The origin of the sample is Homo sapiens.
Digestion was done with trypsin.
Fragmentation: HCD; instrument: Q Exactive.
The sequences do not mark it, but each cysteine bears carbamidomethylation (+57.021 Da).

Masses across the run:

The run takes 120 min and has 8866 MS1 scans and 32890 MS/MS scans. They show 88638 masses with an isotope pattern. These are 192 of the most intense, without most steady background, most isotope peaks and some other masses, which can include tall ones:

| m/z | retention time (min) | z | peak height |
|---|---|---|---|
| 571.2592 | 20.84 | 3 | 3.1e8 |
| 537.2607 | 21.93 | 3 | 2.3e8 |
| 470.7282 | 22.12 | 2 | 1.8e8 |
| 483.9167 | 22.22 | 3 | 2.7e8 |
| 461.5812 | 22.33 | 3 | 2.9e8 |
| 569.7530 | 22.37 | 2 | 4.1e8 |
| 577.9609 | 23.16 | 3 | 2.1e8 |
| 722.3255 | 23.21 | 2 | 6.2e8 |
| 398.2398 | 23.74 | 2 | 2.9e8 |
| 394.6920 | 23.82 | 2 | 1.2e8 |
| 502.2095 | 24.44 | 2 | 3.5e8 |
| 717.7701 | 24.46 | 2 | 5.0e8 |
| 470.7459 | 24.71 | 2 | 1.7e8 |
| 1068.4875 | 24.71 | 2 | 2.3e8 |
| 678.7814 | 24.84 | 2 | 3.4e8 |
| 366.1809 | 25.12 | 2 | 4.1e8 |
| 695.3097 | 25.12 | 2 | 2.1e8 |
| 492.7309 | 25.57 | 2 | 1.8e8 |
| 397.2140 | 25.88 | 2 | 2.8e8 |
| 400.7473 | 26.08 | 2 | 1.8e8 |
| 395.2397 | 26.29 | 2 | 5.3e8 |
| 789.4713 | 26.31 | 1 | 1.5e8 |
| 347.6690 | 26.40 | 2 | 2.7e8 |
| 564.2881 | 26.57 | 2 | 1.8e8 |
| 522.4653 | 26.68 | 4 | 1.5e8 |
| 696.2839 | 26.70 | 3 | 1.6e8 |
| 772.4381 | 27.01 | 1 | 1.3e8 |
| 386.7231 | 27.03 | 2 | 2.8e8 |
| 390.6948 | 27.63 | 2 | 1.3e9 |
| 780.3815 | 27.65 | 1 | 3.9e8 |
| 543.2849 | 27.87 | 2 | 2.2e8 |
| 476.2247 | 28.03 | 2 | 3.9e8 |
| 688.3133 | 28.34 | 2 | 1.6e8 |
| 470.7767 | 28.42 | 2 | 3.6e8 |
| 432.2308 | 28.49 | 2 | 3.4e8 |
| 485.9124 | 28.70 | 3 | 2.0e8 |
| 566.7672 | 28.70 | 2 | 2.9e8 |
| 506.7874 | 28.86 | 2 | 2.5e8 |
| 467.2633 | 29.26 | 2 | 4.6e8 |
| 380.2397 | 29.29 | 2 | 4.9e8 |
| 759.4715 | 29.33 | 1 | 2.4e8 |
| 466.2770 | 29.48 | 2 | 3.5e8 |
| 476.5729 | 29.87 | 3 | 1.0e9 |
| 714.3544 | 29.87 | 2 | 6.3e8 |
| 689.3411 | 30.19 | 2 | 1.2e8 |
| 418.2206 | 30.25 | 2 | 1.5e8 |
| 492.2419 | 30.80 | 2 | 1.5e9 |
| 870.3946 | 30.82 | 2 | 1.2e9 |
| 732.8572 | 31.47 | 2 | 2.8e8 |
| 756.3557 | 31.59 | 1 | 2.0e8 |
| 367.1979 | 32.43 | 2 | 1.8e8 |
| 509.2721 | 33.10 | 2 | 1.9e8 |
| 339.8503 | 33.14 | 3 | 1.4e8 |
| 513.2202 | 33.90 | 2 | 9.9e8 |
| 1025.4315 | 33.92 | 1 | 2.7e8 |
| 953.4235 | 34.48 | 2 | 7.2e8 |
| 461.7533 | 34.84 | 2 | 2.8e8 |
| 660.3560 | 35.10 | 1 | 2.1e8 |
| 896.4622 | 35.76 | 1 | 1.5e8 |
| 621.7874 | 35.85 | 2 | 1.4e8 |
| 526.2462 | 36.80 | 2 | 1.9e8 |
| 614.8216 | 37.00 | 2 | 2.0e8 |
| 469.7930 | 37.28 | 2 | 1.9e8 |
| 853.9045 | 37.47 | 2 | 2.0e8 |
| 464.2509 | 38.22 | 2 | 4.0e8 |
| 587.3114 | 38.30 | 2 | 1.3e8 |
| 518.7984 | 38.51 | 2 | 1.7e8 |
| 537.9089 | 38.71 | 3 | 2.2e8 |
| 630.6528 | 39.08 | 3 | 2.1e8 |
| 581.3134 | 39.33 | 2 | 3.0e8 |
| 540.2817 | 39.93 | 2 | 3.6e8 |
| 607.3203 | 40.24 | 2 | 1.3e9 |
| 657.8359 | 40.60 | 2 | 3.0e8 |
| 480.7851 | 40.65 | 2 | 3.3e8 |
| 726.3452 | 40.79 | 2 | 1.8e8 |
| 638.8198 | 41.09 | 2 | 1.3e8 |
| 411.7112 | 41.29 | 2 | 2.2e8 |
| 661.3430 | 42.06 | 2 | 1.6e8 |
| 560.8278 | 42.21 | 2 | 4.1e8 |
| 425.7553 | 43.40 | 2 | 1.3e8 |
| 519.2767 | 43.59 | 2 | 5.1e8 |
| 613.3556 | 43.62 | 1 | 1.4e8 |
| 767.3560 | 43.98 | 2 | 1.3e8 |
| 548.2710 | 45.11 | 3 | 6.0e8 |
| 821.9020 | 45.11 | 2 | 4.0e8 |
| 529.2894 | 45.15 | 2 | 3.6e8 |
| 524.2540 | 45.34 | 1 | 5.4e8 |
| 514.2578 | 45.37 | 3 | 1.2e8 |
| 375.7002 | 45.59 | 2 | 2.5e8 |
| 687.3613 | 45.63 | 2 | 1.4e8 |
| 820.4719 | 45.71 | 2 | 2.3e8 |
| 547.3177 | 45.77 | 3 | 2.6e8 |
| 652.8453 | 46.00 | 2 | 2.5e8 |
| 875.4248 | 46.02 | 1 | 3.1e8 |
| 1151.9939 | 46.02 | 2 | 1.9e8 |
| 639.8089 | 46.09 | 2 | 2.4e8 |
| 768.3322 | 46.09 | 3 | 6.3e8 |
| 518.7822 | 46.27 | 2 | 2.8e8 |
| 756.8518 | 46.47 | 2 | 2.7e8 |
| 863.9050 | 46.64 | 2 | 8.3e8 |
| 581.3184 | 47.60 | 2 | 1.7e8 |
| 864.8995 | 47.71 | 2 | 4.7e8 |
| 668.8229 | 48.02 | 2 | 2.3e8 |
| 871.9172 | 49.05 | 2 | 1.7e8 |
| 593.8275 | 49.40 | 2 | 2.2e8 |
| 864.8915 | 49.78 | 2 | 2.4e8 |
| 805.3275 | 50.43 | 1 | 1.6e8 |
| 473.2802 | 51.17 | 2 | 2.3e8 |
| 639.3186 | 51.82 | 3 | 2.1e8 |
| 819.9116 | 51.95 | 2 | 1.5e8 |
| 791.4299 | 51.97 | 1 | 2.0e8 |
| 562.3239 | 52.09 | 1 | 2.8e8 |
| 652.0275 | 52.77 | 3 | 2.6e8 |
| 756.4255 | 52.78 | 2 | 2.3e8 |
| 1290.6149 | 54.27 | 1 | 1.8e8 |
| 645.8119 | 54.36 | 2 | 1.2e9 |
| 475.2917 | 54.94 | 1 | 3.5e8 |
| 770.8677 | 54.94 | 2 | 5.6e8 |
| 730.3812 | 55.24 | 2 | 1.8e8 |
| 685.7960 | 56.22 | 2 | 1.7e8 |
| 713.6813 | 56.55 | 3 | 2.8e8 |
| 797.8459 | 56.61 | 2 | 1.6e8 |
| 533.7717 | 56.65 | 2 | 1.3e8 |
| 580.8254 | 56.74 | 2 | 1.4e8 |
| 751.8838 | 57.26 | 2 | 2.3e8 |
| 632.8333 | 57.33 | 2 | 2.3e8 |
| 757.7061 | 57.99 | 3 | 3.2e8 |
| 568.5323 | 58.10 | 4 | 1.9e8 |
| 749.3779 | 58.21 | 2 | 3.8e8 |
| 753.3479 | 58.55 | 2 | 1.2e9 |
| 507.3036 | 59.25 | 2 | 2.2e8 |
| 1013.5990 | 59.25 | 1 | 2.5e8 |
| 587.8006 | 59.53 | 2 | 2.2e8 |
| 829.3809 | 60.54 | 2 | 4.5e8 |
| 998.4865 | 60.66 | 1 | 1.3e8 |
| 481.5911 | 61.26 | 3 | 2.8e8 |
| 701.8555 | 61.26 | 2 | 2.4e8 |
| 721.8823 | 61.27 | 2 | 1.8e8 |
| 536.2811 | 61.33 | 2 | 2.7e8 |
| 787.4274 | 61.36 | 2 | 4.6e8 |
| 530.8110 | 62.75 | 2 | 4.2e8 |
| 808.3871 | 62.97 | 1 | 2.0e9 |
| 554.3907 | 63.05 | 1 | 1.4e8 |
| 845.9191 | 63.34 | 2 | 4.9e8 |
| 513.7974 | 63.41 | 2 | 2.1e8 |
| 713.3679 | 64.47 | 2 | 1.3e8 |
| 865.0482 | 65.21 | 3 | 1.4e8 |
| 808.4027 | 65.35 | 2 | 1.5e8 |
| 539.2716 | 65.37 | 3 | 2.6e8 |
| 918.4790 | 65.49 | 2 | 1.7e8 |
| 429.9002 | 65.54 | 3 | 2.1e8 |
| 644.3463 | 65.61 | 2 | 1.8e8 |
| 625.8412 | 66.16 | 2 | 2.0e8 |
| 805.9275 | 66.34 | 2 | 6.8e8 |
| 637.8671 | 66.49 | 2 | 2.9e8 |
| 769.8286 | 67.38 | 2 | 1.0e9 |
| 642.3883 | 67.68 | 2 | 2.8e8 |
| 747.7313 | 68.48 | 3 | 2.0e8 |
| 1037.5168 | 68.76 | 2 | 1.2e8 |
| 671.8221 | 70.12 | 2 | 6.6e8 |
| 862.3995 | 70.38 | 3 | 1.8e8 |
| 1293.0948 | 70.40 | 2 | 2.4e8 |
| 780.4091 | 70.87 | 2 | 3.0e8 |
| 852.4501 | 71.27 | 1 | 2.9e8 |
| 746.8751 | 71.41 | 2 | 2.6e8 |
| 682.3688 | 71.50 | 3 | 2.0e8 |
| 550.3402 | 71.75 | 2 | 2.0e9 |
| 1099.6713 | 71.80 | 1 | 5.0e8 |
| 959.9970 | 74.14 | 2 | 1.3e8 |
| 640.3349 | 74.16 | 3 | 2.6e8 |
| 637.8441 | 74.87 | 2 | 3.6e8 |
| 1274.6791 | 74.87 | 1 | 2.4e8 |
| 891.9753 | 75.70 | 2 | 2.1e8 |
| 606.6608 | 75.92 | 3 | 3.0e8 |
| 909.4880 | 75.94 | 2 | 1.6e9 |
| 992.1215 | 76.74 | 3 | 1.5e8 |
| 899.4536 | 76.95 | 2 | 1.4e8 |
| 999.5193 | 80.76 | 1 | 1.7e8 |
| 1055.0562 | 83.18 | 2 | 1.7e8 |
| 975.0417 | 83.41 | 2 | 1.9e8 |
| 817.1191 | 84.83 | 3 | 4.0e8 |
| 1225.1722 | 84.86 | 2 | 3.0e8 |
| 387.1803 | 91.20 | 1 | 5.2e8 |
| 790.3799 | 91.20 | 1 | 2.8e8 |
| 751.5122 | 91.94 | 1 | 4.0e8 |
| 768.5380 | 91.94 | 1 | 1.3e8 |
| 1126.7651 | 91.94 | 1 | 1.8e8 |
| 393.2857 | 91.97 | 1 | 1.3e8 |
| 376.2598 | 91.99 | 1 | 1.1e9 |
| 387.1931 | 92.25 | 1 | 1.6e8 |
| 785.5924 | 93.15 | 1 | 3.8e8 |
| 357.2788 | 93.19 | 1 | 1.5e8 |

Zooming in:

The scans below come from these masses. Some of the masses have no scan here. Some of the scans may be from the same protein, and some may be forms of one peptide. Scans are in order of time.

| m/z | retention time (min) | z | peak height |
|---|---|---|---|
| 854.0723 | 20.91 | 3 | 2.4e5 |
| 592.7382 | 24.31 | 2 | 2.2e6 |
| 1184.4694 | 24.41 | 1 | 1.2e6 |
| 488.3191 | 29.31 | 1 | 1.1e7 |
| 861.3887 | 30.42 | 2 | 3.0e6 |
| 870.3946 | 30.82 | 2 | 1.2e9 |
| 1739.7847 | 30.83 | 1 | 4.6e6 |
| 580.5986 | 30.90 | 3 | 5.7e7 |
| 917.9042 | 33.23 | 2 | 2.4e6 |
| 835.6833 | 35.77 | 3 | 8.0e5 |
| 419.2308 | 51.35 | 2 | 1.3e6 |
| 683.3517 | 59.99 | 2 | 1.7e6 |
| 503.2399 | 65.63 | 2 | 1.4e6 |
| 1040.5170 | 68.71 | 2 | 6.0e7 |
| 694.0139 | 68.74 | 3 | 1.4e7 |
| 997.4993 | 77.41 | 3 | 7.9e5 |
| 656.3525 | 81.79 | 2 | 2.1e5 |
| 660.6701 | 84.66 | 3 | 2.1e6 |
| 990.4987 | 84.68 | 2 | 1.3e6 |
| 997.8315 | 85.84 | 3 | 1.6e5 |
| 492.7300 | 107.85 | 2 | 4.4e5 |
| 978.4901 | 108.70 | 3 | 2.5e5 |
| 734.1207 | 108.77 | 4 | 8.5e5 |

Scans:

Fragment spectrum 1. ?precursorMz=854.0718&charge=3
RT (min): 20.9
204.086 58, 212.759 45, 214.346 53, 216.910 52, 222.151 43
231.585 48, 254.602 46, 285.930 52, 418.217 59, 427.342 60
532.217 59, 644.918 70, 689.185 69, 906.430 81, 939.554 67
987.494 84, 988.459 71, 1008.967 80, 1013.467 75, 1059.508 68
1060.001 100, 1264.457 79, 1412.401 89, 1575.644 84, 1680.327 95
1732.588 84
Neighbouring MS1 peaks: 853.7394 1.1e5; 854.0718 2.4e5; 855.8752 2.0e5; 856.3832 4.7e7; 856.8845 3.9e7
Candidates: not identified

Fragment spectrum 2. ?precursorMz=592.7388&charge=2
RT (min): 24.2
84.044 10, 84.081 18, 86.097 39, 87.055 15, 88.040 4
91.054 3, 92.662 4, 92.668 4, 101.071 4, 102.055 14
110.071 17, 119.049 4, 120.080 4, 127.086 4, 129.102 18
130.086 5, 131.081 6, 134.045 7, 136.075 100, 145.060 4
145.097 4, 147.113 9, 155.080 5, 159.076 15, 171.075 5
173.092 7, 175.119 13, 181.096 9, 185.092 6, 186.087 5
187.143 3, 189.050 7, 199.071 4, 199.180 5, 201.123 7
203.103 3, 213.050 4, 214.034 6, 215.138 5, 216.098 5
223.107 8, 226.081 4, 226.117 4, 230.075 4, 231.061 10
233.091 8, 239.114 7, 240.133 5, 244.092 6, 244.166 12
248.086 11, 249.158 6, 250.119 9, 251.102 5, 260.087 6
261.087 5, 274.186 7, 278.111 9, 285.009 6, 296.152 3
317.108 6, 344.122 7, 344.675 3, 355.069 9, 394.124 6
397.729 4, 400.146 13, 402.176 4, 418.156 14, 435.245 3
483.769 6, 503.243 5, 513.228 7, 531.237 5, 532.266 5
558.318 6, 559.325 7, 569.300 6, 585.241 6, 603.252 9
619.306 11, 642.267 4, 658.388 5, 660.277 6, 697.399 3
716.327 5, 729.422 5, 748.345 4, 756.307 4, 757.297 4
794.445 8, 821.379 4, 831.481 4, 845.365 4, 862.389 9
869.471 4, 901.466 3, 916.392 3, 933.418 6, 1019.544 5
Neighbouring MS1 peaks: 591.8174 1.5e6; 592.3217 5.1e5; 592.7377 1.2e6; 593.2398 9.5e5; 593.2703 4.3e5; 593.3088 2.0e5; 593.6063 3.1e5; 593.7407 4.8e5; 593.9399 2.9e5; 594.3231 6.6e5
Candidates:
- TGSGDIENYND 0.99
Protein: Alpha-amylase 1A (AMY1A, P0DUB6) (or a close relative)
Identified fragments: 136.075 -> imm Y, 86.097 -> imm L/I, 159.076 -> b2, 87.055 -> imm N, 418.156 -> b5, 102.055 -> imm E, 400.146 -> b5-H2O, 248.086 -> y2, 84.044 -> imm E-H2O, 231.061 -> y2-NH3, 134.045 -> y1, 513.228 -> b6-H2O, 260.087 -> SGD internal, 131.081 -> a2, 394.124 -> y3-NH3, 317.108 -> GSGD internal, 660.277 -> b7, 503.243 -> a6, 531.237 -> b6, 757.297 -> b8-NH3, 230.075 -> y2-H2O, 88.040 -> imm D, 642.267 -> b7-H2O, 756.307 -> b8-H2O

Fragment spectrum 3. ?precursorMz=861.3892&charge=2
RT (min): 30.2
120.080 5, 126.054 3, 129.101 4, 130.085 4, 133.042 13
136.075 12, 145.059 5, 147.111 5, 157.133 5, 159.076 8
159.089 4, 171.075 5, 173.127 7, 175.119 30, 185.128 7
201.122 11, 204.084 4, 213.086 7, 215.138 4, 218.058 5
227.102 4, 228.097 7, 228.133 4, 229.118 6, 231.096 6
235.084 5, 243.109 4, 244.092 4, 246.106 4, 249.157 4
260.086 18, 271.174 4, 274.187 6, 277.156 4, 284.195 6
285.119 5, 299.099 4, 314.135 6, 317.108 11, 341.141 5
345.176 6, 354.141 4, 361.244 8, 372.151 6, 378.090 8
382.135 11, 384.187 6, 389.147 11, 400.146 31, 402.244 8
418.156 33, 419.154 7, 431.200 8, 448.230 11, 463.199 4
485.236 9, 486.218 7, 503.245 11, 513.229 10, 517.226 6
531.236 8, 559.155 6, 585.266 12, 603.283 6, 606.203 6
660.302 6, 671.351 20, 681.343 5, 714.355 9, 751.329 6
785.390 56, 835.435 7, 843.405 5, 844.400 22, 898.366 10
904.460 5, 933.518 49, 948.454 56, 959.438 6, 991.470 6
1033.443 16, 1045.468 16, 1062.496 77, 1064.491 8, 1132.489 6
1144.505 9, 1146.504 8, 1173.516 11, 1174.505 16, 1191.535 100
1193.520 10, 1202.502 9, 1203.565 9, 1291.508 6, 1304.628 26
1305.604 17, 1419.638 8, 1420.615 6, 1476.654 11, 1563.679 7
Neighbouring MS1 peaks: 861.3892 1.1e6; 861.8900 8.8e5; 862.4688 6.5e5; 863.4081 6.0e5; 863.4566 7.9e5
Against scan 2, the neutral mass is about 537.30 Da heavier. Shared peaks include that scan's b2, b5 and b6. Shifted by that mass: that scan's y1 to 671.351 (y6 here), y2 to 785.390 (y7 here).
Candidates:
- TGSGDIENYND[-18.0106]ATQVR 0.75
- TGSGDIENYNDAT[-18.0106]QVR 0.15
Positional isomers that this scan does not fully resolve.
Protein: Alpha-amylase 1A (AMY1A, P0DUB6) (or a close relative)
Identified fragments for the first candidate: 1191.535 -> y10, 1062.496 -> y9, 785.390 -> y7, 948.454 -> y8, 418.156 -> b5, 400.146 -> b5-H2O, 175.119 -> y1, 1304.628 -> y11, 671.351 -> y6, 260.086 -> SGD internal, 1045.468 -> y9-NH3, 1174.505 -> y10-NH3, 136.075 -> imm Y, 1173.516 -> y10-H2O, 503.245 -> a6, 317.108 -> GSGD internal, 201.122 -> DI-CO internal, 1476.654 -> y13, 513.229 -> b6-H2O, 159.076 -> b2, 1419.638 -> y12, 402.244 -> y3, 531.236 -> b6, 228.097 -> b3-H2O, 1563.679 -> y14, 274.187 -> y2, 229.118 -> DI internal, 145.059 -> GS internal, 285.119 -> b4-H2O, 228.133 -> QV internal, 244.092 -> EN internal, 246.106 -> b3

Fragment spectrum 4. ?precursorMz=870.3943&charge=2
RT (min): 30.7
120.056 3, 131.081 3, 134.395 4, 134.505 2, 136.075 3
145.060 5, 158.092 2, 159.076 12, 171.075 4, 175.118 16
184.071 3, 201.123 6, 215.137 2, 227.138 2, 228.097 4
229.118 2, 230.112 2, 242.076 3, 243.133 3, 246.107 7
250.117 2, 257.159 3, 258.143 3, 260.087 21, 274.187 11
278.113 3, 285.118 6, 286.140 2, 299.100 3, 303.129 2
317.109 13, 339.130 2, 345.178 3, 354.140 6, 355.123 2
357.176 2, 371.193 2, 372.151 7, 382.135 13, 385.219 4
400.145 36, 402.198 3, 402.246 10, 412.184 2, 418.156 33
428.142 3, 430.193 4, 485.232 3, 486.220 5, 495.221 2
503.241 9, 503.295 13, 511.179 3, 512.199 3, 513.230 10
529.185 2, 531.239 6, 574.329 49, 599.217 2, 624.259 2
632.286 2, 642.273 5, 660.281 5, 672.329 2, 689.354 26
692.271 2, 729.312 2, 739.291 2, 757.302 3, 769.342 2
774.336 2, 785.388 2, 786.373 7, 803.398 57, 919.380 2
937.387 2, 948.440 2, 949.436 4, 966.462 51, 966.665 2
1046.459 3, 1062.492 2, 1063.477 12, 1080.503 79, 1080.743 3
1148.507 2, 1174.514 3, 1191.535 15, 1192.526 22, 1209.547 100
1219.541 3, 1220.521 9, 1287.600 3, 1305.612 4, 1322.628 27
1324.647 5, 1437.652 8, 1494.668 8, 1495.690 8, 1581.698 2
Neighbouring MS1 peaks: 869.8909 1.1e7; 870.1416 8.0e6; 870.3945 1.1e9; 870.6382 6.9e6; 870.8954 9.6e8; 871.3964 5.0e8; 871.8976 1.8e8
Against scan 2, this peptide measures about 555.31 Da heavier. Recurring here: scan 2's b2, b5, b6 and b7. Shifted by that mass: scan 2's y1 to 689.354 (y6 here), y2 to 803.398 (y7 here).
Candidates:
- TGSGDIENYNDATQVR 0.99
Protein: Alpha-amylase 1A (AMY1A, P0DUB6) (or a close relative)
Identified fragments: 1209.547 -> y10, 1080.503 -> y9, 803.398 -> y7, 966.462 -> y8, 574.329 -> y5, 400.145 -> b5-H2O, 418.156 -> b5, 1322.628 -> y11, 689.354 -> y6, 1192.526 -> y10-NH3, 260.087 -> SGD internal, 175.118 -> y1, 1191.535 -> y10-H2O, 317.109 -> GSGD internal, 503.295 -> y4, 1063.477 -> y9-NH3, 159.076 -> b2, 274.187 -> y2, 402.246 -> y3, 513.230 -> b6-H2O, 503.241 -> a6, 1437.652 -> y12, 1494.668 -> y13, 786.373 -> y7-NH3, 246.107 -> b3, 201.123 -> DI-CO internal, 531.239 -> b6, 285.118 -> b4-H2O, 660.281 -> b7, 642.273 -> b7-H2O, 145.060 -> GS internal, 228.097 -> b3-H2O, 1305.612 -> y11-NH3, 949.436 -> y8-NH3, 385.219 -> y3-NH3, 131.081 -> a2, 757.302 -> b8-NH3, 278.113 -> NY internal, 136.075 -> imm Y, 242.076 -> SGD-H2O internal, 243.133 -> IE internal, 257.159 -> y2-NH3, 303.129 -> b4, 215.137 -> IE-CO internal, 230.112 -> TQ internal, 937.387 -> b9, 1581.698 -> y14, 785.388 -> y7-H2O, 158.092 -> y1-NH3, 672.329 -> y6-NH3, 919.380 -> b9-H2O, 1062.492 -> y9-H2O, 632.286 -> a7, 357.176 -> IEN internal, 286.140 -> GDI internal, 250.117 -> NY-CO internal, 229.118 -> DI internal

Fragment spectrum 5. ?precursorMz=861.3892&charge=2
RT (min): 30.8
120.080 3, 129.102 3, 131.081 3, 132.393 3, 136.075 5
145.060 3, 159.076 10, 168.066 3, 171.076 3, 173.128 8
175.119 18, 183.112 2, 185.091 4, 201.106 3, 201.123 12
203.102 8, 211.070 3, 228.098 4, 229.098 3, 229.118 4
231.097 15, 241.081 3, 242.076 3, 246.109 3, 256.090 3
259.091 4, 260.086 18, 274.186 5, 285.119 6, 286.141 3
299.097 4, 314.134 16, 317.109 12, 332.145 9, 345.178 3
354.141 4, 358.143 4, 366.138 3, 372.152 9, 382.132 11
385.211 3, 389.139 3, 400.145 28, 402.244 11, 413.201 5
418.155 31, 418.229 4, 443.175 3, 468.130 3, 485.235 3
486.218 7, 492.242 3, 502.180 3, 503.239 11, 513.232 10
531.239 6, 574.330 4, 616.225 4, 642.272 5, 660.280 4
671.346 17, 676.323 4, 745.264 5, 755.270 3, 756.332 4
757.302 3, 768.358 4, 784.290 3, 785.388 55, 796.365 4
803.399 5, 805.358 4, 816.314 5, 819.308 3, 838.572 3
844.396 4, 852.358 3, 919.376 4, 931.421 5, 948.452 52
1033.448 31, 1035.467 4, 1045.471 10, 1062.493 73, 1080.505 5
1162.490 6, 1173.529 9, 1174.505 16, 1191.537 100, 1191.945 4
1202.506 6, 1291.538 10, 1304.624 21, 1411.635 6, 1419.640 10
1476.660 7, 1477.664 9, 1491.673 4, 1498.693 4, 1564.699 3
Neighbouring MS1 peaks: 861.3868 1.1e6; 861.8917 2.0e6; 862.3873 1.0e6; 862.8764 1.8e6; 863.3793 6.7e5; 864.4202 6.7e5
Compared with scan 4, this peptide measures about 18.01 Da lighter. Shared peaks include that scan's b3, b5, b6, b7, y1, y2, y3 and y5. Moved by the same mass: scan 4's y6 to 671.346, y7 to 785.388, y8 to 948.452, y9 to 1062.493, y10 to 1191.537.
Candidates:
- TGSGDIENYND[-18.0106]ATQVR 0.90
Protein: Alpha-amylase 1A (AMY1A, P0DUB6) (or a close relative)
Identified fragments: 1191.537 -> y10, 1062.493 -> y9, 785.388 -> y7, 948.452 -> y8, 418.155 -> b5, 400.145 -> b5-H2O, 1304.624 -> y11, 175.119 -> y1, 260.086 -> SGD internal, 671.346 -> y6, 1174.505 -> y10-NH3, 201.123 -> DI-CO internal, 317.109 -> GSGD internal, 402.244 -> y3, 159.076 -> b2, 1045.471 -> y9-NH3, 513.232 -> b6-H2O, 1419.640 -> y12, 1173.529 -> y10-H2O, 1477.664 -> y13 iso1, 1476.660 -> y13, 285.119 -> b4-H2O, 531.239 -> b6, 274.186 -> y2, 642.272 -> b7-H2O, 136.075 -> imm Y, 931.421 -> y8-NH3, 768.358 -> y7-NH3, 574.330 -> y5, 660.280 -> b7, 229.118 -> DI internal, 919.376 -> b9-H2O, 228.098 -> b3-H2O, 145.060 -> GS internal, 246.109 -> b3, 286.141 -> GDI internal, 757.302 -> b8-NH3, 242.076 -> SGD-H2O internal, 131.081 -> a2

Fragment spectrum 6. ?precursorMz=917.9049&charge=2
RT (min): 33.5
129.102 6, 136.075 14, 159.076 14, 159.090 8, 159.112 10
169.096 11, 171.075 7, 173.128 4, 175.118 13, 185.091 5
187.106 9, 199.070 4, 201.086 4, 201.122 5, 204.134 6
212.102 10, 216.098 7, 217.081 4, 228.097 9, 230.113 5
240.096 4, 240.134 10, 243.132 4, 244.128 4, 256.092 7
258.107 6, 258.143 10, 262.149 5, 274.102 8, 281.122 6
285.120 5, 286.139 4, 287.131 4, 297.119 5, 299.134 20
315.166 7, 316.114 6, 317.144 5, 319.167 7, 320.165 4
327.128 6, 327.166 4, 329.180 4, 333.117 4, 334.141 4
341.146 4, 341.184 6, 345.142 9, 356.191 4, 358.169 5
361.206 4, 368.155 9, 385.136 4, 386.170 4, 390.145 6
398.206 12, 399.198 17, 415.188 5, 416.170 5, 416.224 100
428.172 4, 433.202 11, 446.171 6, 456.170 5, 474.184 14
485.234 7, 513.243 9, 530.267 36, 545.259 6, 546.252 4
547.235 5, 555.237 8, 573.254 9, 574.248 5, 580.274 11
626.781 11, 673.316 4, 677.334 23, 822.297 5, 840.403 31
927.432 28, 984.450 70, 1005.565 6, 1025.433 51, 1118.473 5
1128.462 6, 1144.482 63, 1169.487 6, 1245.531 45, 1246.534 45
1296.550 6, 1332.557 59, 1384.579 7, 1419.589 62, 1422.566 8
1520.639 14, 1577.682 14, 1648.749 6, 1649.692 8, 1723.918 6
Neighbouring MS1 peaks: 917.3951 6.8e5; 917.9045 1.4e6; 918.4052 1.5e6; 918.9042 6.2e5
Candidates:
- VSAGTSSTCGSYFNPGSR 0.99
Protein: Alpha-amylase 1A (AMY1A, P0DUB6) (or a close relative)
Identified fragments: 416.224 -> y4, 984.450 -> y9, 1144.482 -> y10, 1419.589 -> b14, 1332.557 -> y12, 1246.534 -> y11 iso1, 1245.531 -> y11, 530.267 -> y5, 840.403 -> y7, 927.432 -> y8, 677.334 -> y6, 399.198 -> y4-NH3, 136.075 -> imm Y, 1520.639 -> y14, 159.076 -> SA internal, 1577.682 -> y15, 175.118 -> y1, 398.206 -> b5-H2O, 169.096 -> b2-H2O, 258.143 -> b3, 159.112 -> a2, 212.102 -> NP internal, 240.134 -> b3-H2O, 513.243 -> y5-NH3, 187.106 -> b2, 485.234 -> b6-H2O, 315.166 -> b4, 216.098 -> SAG internal, 319.167 -> y3, 262.149 -> y2, 230.113 -> AGT internal, 317.144 -> SAGT internal, 673.316 -> b8-H2O

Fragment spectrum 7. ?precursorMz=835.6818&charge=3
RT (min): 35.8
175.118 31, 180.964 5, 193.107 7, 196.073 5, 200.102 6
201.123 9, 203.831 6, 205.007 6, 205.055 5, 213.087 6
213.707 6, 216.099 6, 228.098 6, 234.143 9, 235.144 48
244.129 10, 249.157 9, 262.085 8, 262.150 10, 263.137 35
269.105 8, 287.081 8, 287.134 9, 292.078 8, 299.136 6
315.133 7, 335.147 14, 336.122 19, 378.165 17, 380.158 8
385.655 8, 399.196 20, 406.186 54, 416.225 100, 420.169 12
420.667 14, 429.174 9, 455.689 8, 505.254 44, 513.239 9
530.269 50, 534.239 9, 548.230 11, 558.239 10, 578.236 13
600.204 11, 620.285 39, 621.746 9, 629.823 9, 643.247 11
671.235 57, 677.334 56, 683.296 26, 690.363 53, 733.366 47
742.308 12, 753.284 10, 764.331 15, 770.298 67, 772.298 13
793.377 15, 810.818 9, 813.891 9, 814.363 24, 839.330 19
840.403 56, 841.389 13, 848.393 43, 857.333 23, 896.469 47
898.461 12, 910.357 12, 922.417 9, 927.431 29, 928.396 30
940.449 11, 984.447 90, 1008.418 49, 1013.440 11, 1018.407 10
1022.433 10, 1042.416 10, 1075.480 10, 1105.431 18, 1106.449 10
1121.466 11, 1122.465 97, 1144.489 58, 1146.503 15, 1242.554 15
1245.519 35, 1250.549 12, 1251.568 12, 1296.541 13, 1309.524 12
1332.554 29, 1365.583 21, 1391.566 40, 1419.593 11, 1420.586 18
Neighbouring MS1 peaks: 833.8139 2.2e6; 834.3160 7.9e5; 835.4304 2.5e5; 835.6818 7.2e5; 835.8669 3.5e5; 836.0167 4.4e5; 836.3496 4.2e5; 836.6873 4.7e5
Against scan 6, the neutral mass is about 670.23 Da heavier. Shared peaks include that scan's y5, y6, y7, y8, y9, y10, y11 and y12. Shifted by that mass: scan 6's b2 to 857.333 (b8 here).
Candidates:
- HMCGNAVSAGTSSTCGSYFNPGSR 0.99
Protein: Alpha-amylase 1A (AMY1A, P0DUB6) (or a close relative)
Identified fragments: 416.225 -> y4, 1122.465 -> b22^2, 984.447 -> y9, 770.298 -> b7, 1144.489 -> y10, 671.235 -> b6, 677.334 -> y6, 840.403 -> y7, 530.269 -> y5, 1245.519 -> y11, 175.118 -> y1, 1332.554 -> y12, 927.431 -> y8, 857.333 -> b8, 399.196 -> y4-NH3, 839.330 -> b8-H2O, 336.122 -> b6^2, 1420.586 -> y13 iso1, 420.667 -> b8-NH3^2, 578.236 -> b12-H2O^2, 742.308 -> a7, 910.357 -> b9-H2O, 420.169 -> b8-H2O^2, 1419.593 -> y13, 600.204 -> b5, 262.150 -> y2, 753.284 -> b7-NH3, 429.174 -> b8^2, 621.746 -> b13-H2O^2, 513.239 -> y5-NH3, 455.689 -> b9-H2O^2, 262.085 -> TC internal, 292.078 -> MC internal, 269.105 -> b2, 385.655 -> b7^2, 216.099 -> SAG internal, 200.102 -> y4-NH3^2

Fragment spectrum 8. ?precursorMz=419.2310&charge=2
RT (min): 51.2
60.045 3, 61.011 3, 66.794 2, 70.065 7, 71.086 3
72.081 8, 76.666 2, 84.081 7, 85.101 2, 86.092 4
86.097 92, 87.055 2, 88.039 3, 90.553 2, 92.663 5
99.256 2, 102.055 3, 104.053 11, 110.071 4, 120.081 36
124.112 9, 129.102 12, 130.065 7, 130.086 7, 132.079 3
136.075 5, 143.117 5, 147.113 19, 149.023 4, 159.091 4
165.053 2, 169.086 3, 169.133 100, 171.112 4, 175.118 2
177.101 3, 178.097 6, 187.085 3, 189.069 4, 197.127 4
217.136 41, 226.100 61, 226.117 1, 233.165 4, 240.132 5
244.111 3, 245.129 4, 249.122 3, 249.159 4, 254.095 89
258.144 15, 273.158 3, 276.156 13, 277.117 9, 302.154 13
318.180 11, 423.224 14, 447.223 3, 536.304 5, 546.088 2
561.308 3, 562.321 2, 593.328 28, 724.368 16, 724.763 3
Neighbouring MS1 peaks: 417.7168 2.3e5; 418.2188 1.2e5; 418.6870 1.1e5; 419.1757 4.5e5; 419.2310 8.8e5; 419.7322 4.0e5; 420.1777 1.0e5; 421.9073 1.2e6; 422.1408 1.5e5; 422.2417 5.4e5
Candidates:
- LMGLFEK 0.99
Protein: Rab GDP dissociation inhibitor beta (GDI2, P50395)
Identified fragments: 86.097 -> imm L/I, 217.136 -> a2, 120.081 -> imm F, 593.328 -> y5, 147.113 -> y1, 724.368 -> y6, 258.144 -> y2-H2O, 423.224 -> y3, 276.156 -> y2, 302.154 -> b3, 129.102 -> y1-H2O, 318.180 -> GLF internal, 104.053 -> imm M, 277.117 -> FE internal, 130.086 -> y1-NH3, 84.081 -> imm K-NH3, 536.304 -> y4, 143.117 -> GL-CO internal, 171.112 -> GL internal, 189.069 -> MG internal, 245.129 -> b2, 102.055 -> imm E, 447.223 -> GLFE internal, 249.122 -> FE-CO internal

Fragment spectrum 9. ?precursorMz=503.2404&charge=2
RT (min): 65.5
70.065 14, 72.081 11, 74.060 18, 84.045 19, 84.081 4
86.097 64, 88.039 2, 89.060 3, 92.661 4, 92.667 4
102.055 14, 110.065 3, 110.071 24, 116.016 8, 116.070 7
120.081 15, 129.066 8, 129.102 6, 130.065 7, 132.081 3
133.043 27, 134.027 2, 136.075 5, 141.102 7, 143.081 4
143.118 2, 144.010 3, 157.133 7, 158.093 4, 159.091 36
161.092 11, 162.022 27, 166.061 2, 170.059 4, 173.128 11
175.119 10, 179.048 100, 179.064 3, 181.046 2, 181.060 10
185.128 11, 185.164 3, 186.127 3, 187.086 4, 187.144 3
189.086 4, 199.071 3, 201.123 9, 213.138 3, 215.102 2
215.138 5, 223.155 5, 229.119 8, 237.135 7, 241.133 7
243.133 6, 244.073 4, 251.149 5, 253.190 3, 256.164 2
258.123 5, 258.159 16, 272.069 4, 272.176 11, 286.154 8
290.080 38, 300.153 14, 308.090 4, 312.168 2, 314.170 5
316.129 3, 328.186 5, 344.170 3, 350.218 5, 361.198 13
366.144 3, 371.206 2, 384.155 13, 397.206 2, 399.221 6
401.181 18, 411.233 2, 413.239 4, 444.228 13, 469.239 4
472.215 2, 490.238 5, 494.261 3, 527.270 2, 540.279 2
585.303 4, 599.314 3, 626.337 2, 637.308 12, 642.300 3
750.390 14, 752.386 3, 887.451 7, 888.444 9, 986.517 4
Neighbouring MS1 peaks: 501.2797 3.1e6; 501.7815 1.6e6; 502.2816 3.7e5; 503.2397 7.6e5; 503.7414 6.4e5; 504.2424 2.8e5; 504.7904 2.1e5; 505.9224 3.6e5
Candidates:
- WVDIALEC 0.98
Protein: Alpha-amylase 1A (AMY1A, P0DUB6) (or a close relative)
Identified fragments: 179.048 -> y1, 86.097 -> imm L/I, 290.080 -> y2-H2O, 159.091 -> imm W, 133.043 -> imm C(cam), 84.045 -> imm E-H2O, 401.181 -> b3, 258.159 -> a2, 300.153 -> DIA internal, 102.055 -> imm E, 72.081 -> imm V, 286.154 -> b2, 399.221 -> VDIA internal, 314.170 -> ALE internal, 328.186 -> VDI internal, 308.090 -> y2, 413.239 -> DIAL internal, 585.303 -> b5, 88.039 -> imm D

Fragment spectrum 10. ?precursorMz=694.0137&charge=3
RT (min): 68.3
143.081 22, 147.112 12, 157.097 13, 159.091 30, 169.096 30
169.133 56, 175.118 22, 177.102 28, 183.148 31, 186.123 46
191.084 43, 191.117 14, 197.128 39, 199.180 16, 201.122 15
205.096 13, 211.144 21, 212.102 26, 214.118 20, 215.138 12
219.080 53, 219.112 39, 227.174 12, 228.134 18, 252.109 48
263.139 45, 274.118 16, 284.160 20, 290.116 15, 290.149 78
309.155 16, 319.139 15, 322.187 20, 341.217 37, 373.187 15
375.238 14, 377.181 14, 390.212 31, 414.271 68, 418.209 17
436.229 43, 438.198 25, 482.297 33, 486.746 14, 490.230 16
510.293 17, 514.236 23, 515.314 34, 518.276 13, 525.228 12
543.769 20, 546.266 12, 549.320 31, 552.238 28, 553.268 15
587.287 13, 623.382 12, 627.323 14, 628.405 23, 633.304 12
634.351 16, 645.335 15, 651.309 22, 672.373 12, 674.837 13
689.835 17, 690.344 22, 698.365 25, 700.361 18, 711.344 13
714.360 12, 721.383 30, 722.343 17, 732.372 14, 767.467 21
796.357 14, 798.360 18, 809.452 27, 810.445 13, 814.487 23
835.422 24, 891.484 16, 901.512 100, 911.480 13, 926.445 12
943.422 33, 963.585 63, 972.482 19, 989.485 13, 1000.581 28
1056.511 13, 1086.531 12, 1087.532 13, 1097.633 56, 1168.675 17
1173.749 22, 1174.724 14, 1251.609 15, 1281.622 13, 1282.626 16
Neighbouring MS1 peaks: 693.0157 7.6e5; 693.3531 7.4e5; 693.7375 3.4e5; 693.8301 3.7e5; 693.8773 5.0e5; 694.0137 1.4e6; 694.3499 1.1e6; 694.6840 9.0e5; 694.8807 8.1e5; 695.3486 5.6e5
Candidates:
- GFGGVQVSPPNENVAIHNPF 0.90
Protein: Alpha-amylase 1A (AMY1A, P0DUB6) (or a close relative)
Identified fragments: 263.139 -> y2, 390.212 -> a5, 177.102 -> a2, 698.365 -> y6, 514.236 -> y4, 418.209 -> b5, 319.139 -> b4, 645.335 -> b7, 1251.609 -> y11, 377.181 -> y3, 627.323 -> y5, 732.372 -> b8, 205.096 -> b2, 911.480 -> y8, 674.837 -> y12^2, 714.360 -> b8-H2O, 546.266 -> b6

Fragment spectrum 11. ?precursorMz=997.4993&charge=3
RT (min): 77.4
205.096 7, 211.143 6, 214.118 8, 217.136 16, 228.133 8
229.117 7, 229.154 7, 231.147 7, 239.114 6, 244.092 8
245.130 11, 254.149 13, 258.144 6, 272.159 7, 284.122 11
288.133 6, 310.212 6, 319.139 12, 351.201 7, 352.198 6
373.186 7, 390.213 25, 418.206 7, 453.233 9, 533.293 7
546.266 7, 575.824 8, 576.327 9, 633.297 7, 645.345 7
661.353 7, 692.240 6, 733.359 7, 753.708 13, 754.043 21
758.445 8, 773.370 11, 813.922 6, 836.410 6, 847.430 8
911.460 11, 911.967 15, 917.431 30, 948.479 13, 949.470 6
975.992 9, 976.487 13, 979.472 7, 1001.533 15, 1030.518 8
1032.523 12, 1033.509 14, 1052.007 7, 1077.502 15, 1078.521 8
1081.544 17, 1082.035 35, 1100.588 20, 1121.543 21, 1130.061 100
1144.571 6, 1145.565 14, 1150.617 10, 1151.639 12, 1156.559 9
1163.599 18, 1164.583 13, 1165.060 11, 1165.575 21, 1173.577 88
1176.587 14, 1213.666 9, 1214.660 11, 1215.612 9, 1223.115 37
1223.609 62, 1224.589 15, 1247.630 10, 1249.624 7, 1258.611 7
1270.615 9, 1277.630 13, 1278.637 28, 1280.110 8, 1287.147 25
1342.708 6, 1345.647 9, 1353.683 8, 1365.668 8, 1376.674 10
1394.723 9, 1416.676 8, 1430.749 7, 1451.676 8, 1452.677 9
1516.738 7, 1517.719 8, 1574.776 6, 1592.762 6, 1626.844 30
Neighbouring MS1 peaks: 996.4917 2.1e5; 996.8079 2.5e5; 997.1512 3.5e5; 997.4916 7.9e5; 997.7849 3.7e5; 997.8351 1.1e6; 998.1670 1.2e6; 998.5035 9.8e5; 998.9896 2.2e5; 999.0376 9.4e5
Relative to scan 10, the neutral mass is about 910.46 Da heavier. Recurring here: scan 10's b2, b4, b5, b6 and b7. Moved by the same mass, divided by the ion's charge: that scan's y2 to 1173.577 (y8 here), y12^2 to 1130.061 (y18^2 here).
Candidates:
- GFGGVQVSPPNENVAIHNPFRPWWER 0.90
Protein: Alpha-amylase 1A (AMY1A, P0DUB6) (or a close relative)
Identified fragments: 1130.061 -> y18^2, 1173.577 -> y8, 1223.609 -> y20^2 iso1, 1223.115 -> y20^2, 1278.637 -> y21-NH3^2, 1287.147 -> y21^2, 390.213 -> a5, 1121.543 -> y18-NH3^2, 1081.544 -> y17^2, 911.967 -> y14^2 iso1, 976.487 -> y15^2 iso1, 1164.583 -> y19-H2O^2, 319.139 -> b4, 1165.060 -> y19-NH3^2, 911.460 -> y14^2, 773.370 -> y5, 1270.615 -> y9-NH3, 1156.559 -> y8-NH3, 975.992 -> y15^2, 1365.668 -> b14-NH3, 214.118 -> GGV internal, 645.345 -> b7, 418.206 -> b5, 205.096 -> b2, 546.266 -> b6, 949.470 -> b19-NH3^2

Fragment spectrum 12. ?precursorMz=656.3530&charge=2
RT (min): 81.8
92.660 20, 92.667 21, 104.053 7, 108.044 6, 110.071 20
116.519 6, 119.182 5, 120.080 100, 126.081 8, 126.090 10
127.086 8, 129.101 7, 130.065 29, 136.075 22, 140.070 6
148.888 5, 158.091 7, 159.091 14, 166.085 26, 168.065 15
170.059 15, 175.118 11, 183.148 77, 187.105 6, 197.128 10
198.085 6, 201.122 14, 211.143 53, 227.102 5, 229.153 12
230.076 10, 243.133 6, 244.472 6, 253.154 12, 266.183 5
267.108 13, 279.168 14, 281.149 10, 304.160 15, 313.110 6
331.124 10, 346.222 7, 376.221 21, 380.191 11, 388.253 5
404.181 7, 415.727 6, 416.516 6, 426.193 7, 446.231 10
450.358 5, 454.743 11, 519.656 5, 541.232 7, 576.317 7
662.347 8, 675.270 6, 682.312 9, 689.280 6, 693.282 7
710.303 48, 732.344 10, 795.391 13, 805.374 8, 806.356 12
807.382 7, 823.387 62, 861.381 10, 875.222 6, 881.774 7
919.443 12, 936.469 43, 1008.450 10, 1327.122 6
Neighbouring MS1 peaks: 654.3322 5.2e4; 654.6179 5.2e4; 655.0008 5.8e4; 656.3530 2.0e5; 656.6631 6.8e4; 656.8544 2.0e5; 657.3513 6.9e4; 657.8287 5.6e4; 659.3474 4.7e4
Candidates:
- DNTIEHLLPLF 0.99
Protein: Serine/threonine-protein phosphatase 2A 65 kDa regulatory subunit A alpha isoform (PPP2R1A, P30153)
Identified fragments: 120.080 -> imm F, 823.387 -> b7, 710.303 -> b6, 936.469 -> b8, 166.085 -> y1, 376.221 -> y3, 110.071 -> imm H, 279.168 -> y2, 795.391 -> a7, 919.443 -> b8-NH3, 806.356 -> b7-NH3, 380.191 -> IEH internal, 331.124 -> b3, 230.076 -> b2, 682.312 -> a6, 805.374 -> b7-H2O, 693.282 -> b6-NH3, 426.193 -> b4-H2O, 313.110 -> b3-H2O

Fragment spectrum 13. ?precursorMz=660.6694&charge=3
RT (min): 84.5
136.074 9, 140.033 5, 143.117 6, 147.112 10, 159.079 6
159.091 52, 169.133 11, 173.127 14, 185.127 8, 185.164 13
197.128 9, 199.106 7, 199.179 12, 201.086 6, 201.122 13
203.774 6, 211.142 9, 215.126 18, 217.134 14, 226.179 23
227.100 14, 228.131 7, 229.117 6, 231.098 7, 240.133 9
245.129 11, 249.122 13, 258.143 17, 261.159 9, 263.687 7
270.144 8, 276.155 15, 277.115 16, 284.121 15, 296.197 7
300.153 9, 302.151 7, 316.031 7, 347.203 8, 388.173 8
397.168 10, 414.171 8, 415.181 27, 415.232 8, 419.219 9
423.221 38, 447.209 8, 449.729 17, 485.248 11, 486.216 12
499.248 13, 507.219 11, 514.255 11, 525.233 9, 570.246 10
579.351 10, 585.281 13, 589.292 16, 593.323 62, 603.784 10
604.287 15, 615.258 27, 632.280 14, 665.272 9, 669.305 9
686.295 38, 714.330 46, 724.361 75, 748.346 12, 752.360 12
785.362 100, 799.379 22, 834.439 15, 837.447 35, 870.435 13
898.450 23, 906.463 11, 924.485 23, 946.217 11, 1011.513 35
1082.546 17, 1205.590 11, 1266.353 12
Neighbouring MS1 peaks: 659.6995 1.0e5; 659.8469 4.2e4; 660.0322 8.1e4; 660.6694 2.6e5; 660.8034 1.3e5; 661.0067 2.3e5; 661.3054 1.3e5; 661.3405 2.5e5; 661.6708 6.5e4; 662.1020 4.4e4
Against scan 8, this peptide measures about 1142.54 Da heavier. The peaks in common include that scan's y1, y2, y3, y5 and y6.
Candidates:
- VPSTEAEALASSLMGLFEK 0.99
Protein: Rab GDP dissociation inhibitor beta (GDI2, P50395)
Identified fragments: 785.362 -> b8, 724.361 -> y6, 593.323 -> y5, 714.330 -> b7, 423.221 -> y3, 837.447 -> y7, 1011.513 -> y9, 615.258 -> PSTEAE internal, 415.181 -> PSTE internal, 898.450 -> b9, 924.485 -> y8, 1082.546 -> y10, 258.143 -> y2-H2O, 277.115 -> FE internal, 276.155 -> y2, 217.134 -> LM-CO internal, 173.127 -> SL-CO internal, 201.122 -> SL internal, 585.281 -> b6, 249.122 -> FE-CO internal, 486.216 -> PSTEA internal, 514.255 -> b5, 906.463 -> y8-H2O, 169.133 -> a2, 245.129 -> LM internal, 147.112 -> y1, 197.128 -> b2, 261.159 -> LF internal, 415.232 -> LMGL internal, 185.127 -> AL internal, 302.151 -> LMG internal, 201.086 -> EA internal

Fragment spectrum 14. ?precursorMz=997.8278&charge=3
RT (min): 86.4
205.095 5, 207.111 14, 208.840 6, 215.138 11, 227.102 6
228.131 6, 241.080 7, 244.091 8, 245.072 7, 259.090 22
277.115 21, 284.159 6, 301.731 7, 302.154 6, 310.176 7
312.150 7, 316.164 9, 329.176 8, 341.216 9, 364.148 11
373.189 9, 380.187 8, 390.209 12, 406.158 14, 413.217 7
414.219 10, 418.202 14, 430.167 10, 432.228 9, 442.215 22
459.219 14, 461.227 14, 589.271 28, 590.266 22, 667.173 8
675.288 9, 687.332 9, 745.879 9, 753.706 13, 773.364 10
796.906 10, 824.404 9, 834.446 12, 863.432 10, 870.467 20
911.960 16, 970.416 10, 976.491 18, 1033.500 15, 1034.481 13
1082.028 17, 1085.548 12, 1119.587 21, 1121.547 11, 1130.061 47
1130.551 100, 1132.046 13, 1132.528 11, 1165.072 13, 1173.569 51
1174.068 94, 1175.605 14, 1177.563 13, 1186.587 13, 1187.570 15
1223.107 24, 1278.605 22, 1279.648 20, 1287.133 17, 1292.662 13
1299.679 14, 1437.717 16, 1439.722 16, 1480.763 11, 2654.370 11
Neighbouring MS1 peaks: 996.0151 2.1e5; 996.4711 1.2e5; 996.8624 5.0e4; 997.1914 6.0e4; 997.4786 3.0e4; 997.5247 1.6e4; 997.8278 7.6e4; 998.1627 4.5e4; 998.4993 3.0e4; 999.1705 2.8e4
Candidates:
- GFGGVQVSPPNENVAIHN[+0.9840]PFRPWWER 0.45
- GFGGVQVSPPNEN[+0.9840]VAIHNPFRPWWER 0.35
Positional isomers that this scan does not fully resolve.
Protein: Alpha-amylase 1A (AMY1A, P0DUB6) (or a close relative), if the peptide is right
Identified fragments for the first candidate: 1130.551 -> y18^2, 1174.068 -> y19^2, 976.491 -> y15^2, 1082.028 -> y17^2, 911.960 -> y14^2, 1033.500 -> y16^2, 418.202 -> b5, 1165.072 -> y19-H2O^2, 1121.547 -> y18-H2O^2, 773.364 -> y5, 284.159 -> VSP internal, 205.095 -> b2

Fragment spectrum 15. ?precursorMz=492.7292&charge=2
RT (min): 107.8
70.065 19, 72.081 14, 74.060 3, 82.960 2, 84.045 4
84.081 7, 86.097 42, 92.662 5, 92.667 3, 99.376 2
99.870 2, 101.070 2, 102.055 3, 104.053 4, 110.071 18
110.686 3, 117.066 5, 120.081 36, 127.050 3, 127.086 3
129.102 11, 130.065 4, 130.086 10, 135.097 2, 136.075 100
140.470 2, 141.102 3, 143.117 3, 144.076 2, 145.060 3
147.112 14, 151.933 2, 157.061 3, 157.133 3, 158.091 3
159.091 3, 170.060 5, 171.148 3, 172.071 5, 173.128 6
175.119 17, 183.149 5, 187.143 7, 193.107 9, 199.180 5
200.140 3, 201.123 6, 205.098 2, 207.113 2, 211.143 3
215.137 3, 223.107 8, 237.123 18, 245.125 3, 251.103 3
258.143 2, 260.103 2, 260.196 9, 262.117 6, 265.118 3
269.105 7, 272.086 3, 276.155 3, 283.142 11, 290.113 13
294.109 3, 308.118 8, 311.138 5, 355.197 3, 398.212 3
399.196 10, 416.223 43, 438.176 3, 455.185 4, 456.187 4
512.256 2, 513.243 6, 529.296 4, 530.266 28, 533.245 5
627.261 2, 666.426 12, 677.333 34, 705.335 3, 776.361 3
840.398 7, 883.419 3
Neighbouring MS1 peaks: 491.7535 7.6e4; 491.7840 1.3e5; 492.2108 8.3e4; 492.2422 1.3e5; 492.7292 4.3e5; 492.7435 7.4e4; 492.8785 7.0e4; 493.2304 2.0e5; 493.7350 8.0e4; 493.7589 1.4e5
Compared with scan 6, this peptide measures about 850.35 Da lighter. Recurring here: scan 6's y1, y4, y5, y6 and y7.
Candidates:
- GSYFNPGSR 0.99
Protein: Alpha-amylase 1A (AMY1A, P0DUB6) (or a close relative)
Identified fragments: 136.075 -> imm Y, 416.223 -> y4, 120.081 -> imm F, 677.333 -> y6, 530.266 -> y5, 70.065 -> imm P, 175.119 -> y1, 290.113 -> b3-H2O, 283.142 -> YF-CO internal, 399.196 -> y4-NH3, 223.107 -> SY-CO internal, 308.118 -> b3, 840.398 -> y7, 513.243 -> y5-NH3, 262.117 -> FN internal, 117.066 -> a2, 311.138 -> YF internal, 455.185 -> b4, 158.091 -> y1-NH3, 145.060 -> b2, 251.103 -> SY internal, 127.050 -> b2-H2O, 398.212 -> y4-H2O, 245.125 -> y2-NH3, 512.256 -> y5-H2O

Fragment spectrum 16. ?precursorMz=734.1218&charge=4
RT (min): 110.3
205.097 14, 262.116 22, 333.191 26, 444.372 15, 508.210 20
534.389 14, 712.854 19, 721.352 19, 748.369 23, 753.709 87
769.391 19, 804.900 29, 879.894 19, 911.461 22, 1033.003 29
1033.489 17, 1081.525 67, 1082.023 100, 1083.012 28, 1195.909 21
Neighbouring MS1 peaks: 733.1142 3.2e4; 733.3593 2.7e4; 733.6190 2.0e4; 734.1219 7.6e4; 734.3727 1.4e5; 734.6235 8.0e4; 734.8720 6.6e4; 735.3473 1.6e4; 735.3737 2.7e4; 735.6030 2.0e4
Against scan 11, the neutral mass is about 57.02 Da lighter. Shared peaks include that scan's y14^2 and y17^2. Shifted by that mass: that scan's b4 to 262.116 (b3 here).
Candidates:
- FGGVQVSPPNENVAIHNPFRPWWER 0.90
Protein: Alpha-amylase 1A (AMY1A, P0DUB6) (or a close relative)
Identified fragments: 1082.023 -> y17^2 iso1, 753.709 -> y18^3, 1081.525 -> y17^2, 1033.003 -> y16^2, 804.900 -> y12^2, 911.461 -> y14^2, 262.116 -> b3, 721.352 -> y17^3, 712.854 -> y10^2, 769.391 -> y11^2, 205.097 -> b2

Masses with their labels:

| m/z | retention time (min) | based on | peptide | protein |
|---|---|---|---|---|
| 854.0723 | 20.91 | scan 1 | unassigned | - |
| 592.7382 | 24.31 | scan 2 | TGSGDIENYND | AMY1A (or a close relative) |
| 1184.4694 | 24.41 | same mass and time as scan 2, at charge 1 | TGSGDIENYND | AMY1A (or a close relative) |
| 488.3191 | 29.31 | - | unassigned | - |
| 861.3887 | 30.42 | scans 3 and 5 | TGSGDIENYND[-18.0106]ATQVR | AMY1A (or a close relative) |
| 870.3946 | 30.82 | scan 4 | TGSGDIENYNDATQVR | AMY1A (or a close relative) |
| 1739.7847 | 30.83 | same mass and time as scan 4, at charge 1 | TGSGDIENYNDATQVR | AMY1A (or a close relative) |
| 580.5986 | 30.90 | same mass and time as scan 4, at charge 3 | TGSGDIENYNDATQVR | AMY1A (or a close relative) |
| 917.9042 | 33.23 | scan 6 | VSAGTSSTCGSYFNPGSR | AMY1A (or a close relative) |
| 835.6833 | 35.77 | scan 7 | HMCGNAVSAGTSSTCGSYFNPGSR | AMY1A (or a close relative) |
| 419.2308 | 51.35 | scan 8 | LMGLFEK | GDI2 |
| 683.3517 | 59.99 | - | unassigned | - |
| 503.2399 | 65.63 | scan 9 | WVDIALEC | AMY1A (or a close relative) |
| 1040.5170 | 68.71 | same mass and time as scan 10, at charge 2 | GFGGVQVSPPNENVAIHNPF | AMY1A (or a close relative) |
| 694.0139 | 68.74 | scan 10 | GFGGVQVSPPNENVAIHNPF | AMY1A (or a close relative) |
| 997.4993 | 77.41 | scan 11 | GFGGVQVSPPNENVAIHNPFRPWWER | AMY1A (or a close relative) |
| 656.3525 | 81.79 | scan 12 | DNTIEHLLPLF | PPP2R1A |
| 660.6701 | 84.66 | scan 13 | VPSTEAEALASSLMGLFEK | GDI2 |
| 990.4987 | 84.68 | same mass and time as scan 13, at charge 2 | VPSTEAEALASSLMGLFEK | GDI2 |
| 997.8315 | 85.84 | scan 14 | GFGGVQVSPPNENVAIHN[+0.9840]PFRPWWER (only a guess) | AMY1A (or a close relative), if the peptide is right |
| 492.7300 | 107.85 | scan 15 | GSYFNPGSR | AMY1A (or a close relative) |
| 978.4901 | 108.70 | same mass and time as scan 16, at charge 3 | FGGVQVSPPNENVAIHNPFRPWWER | AMY1A (or a close relative) |
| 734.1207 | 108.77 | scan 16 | FGGVQVSPPNENVAIHNPFRPWWER | AMY1A (or a close relative) |

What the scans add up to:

- Scans 2, 3, 4, 5, 6, 7, 9, 10, 11, 15 and 16: 9 peptides of Alpha-amylase 1A (AMY1A, P0DUB6). These scans cover residues 36-43, 51-76, 116-139 and 158-173 of its 511 residues. Each could also come from a close relative. Scan 14 may belong here too.
- Scans 8 and 13: 2 peptides of Rab GDP dissociation inhibitor beta (GDI2, P50395). These scans cover residues 119-137 of its 445 residues.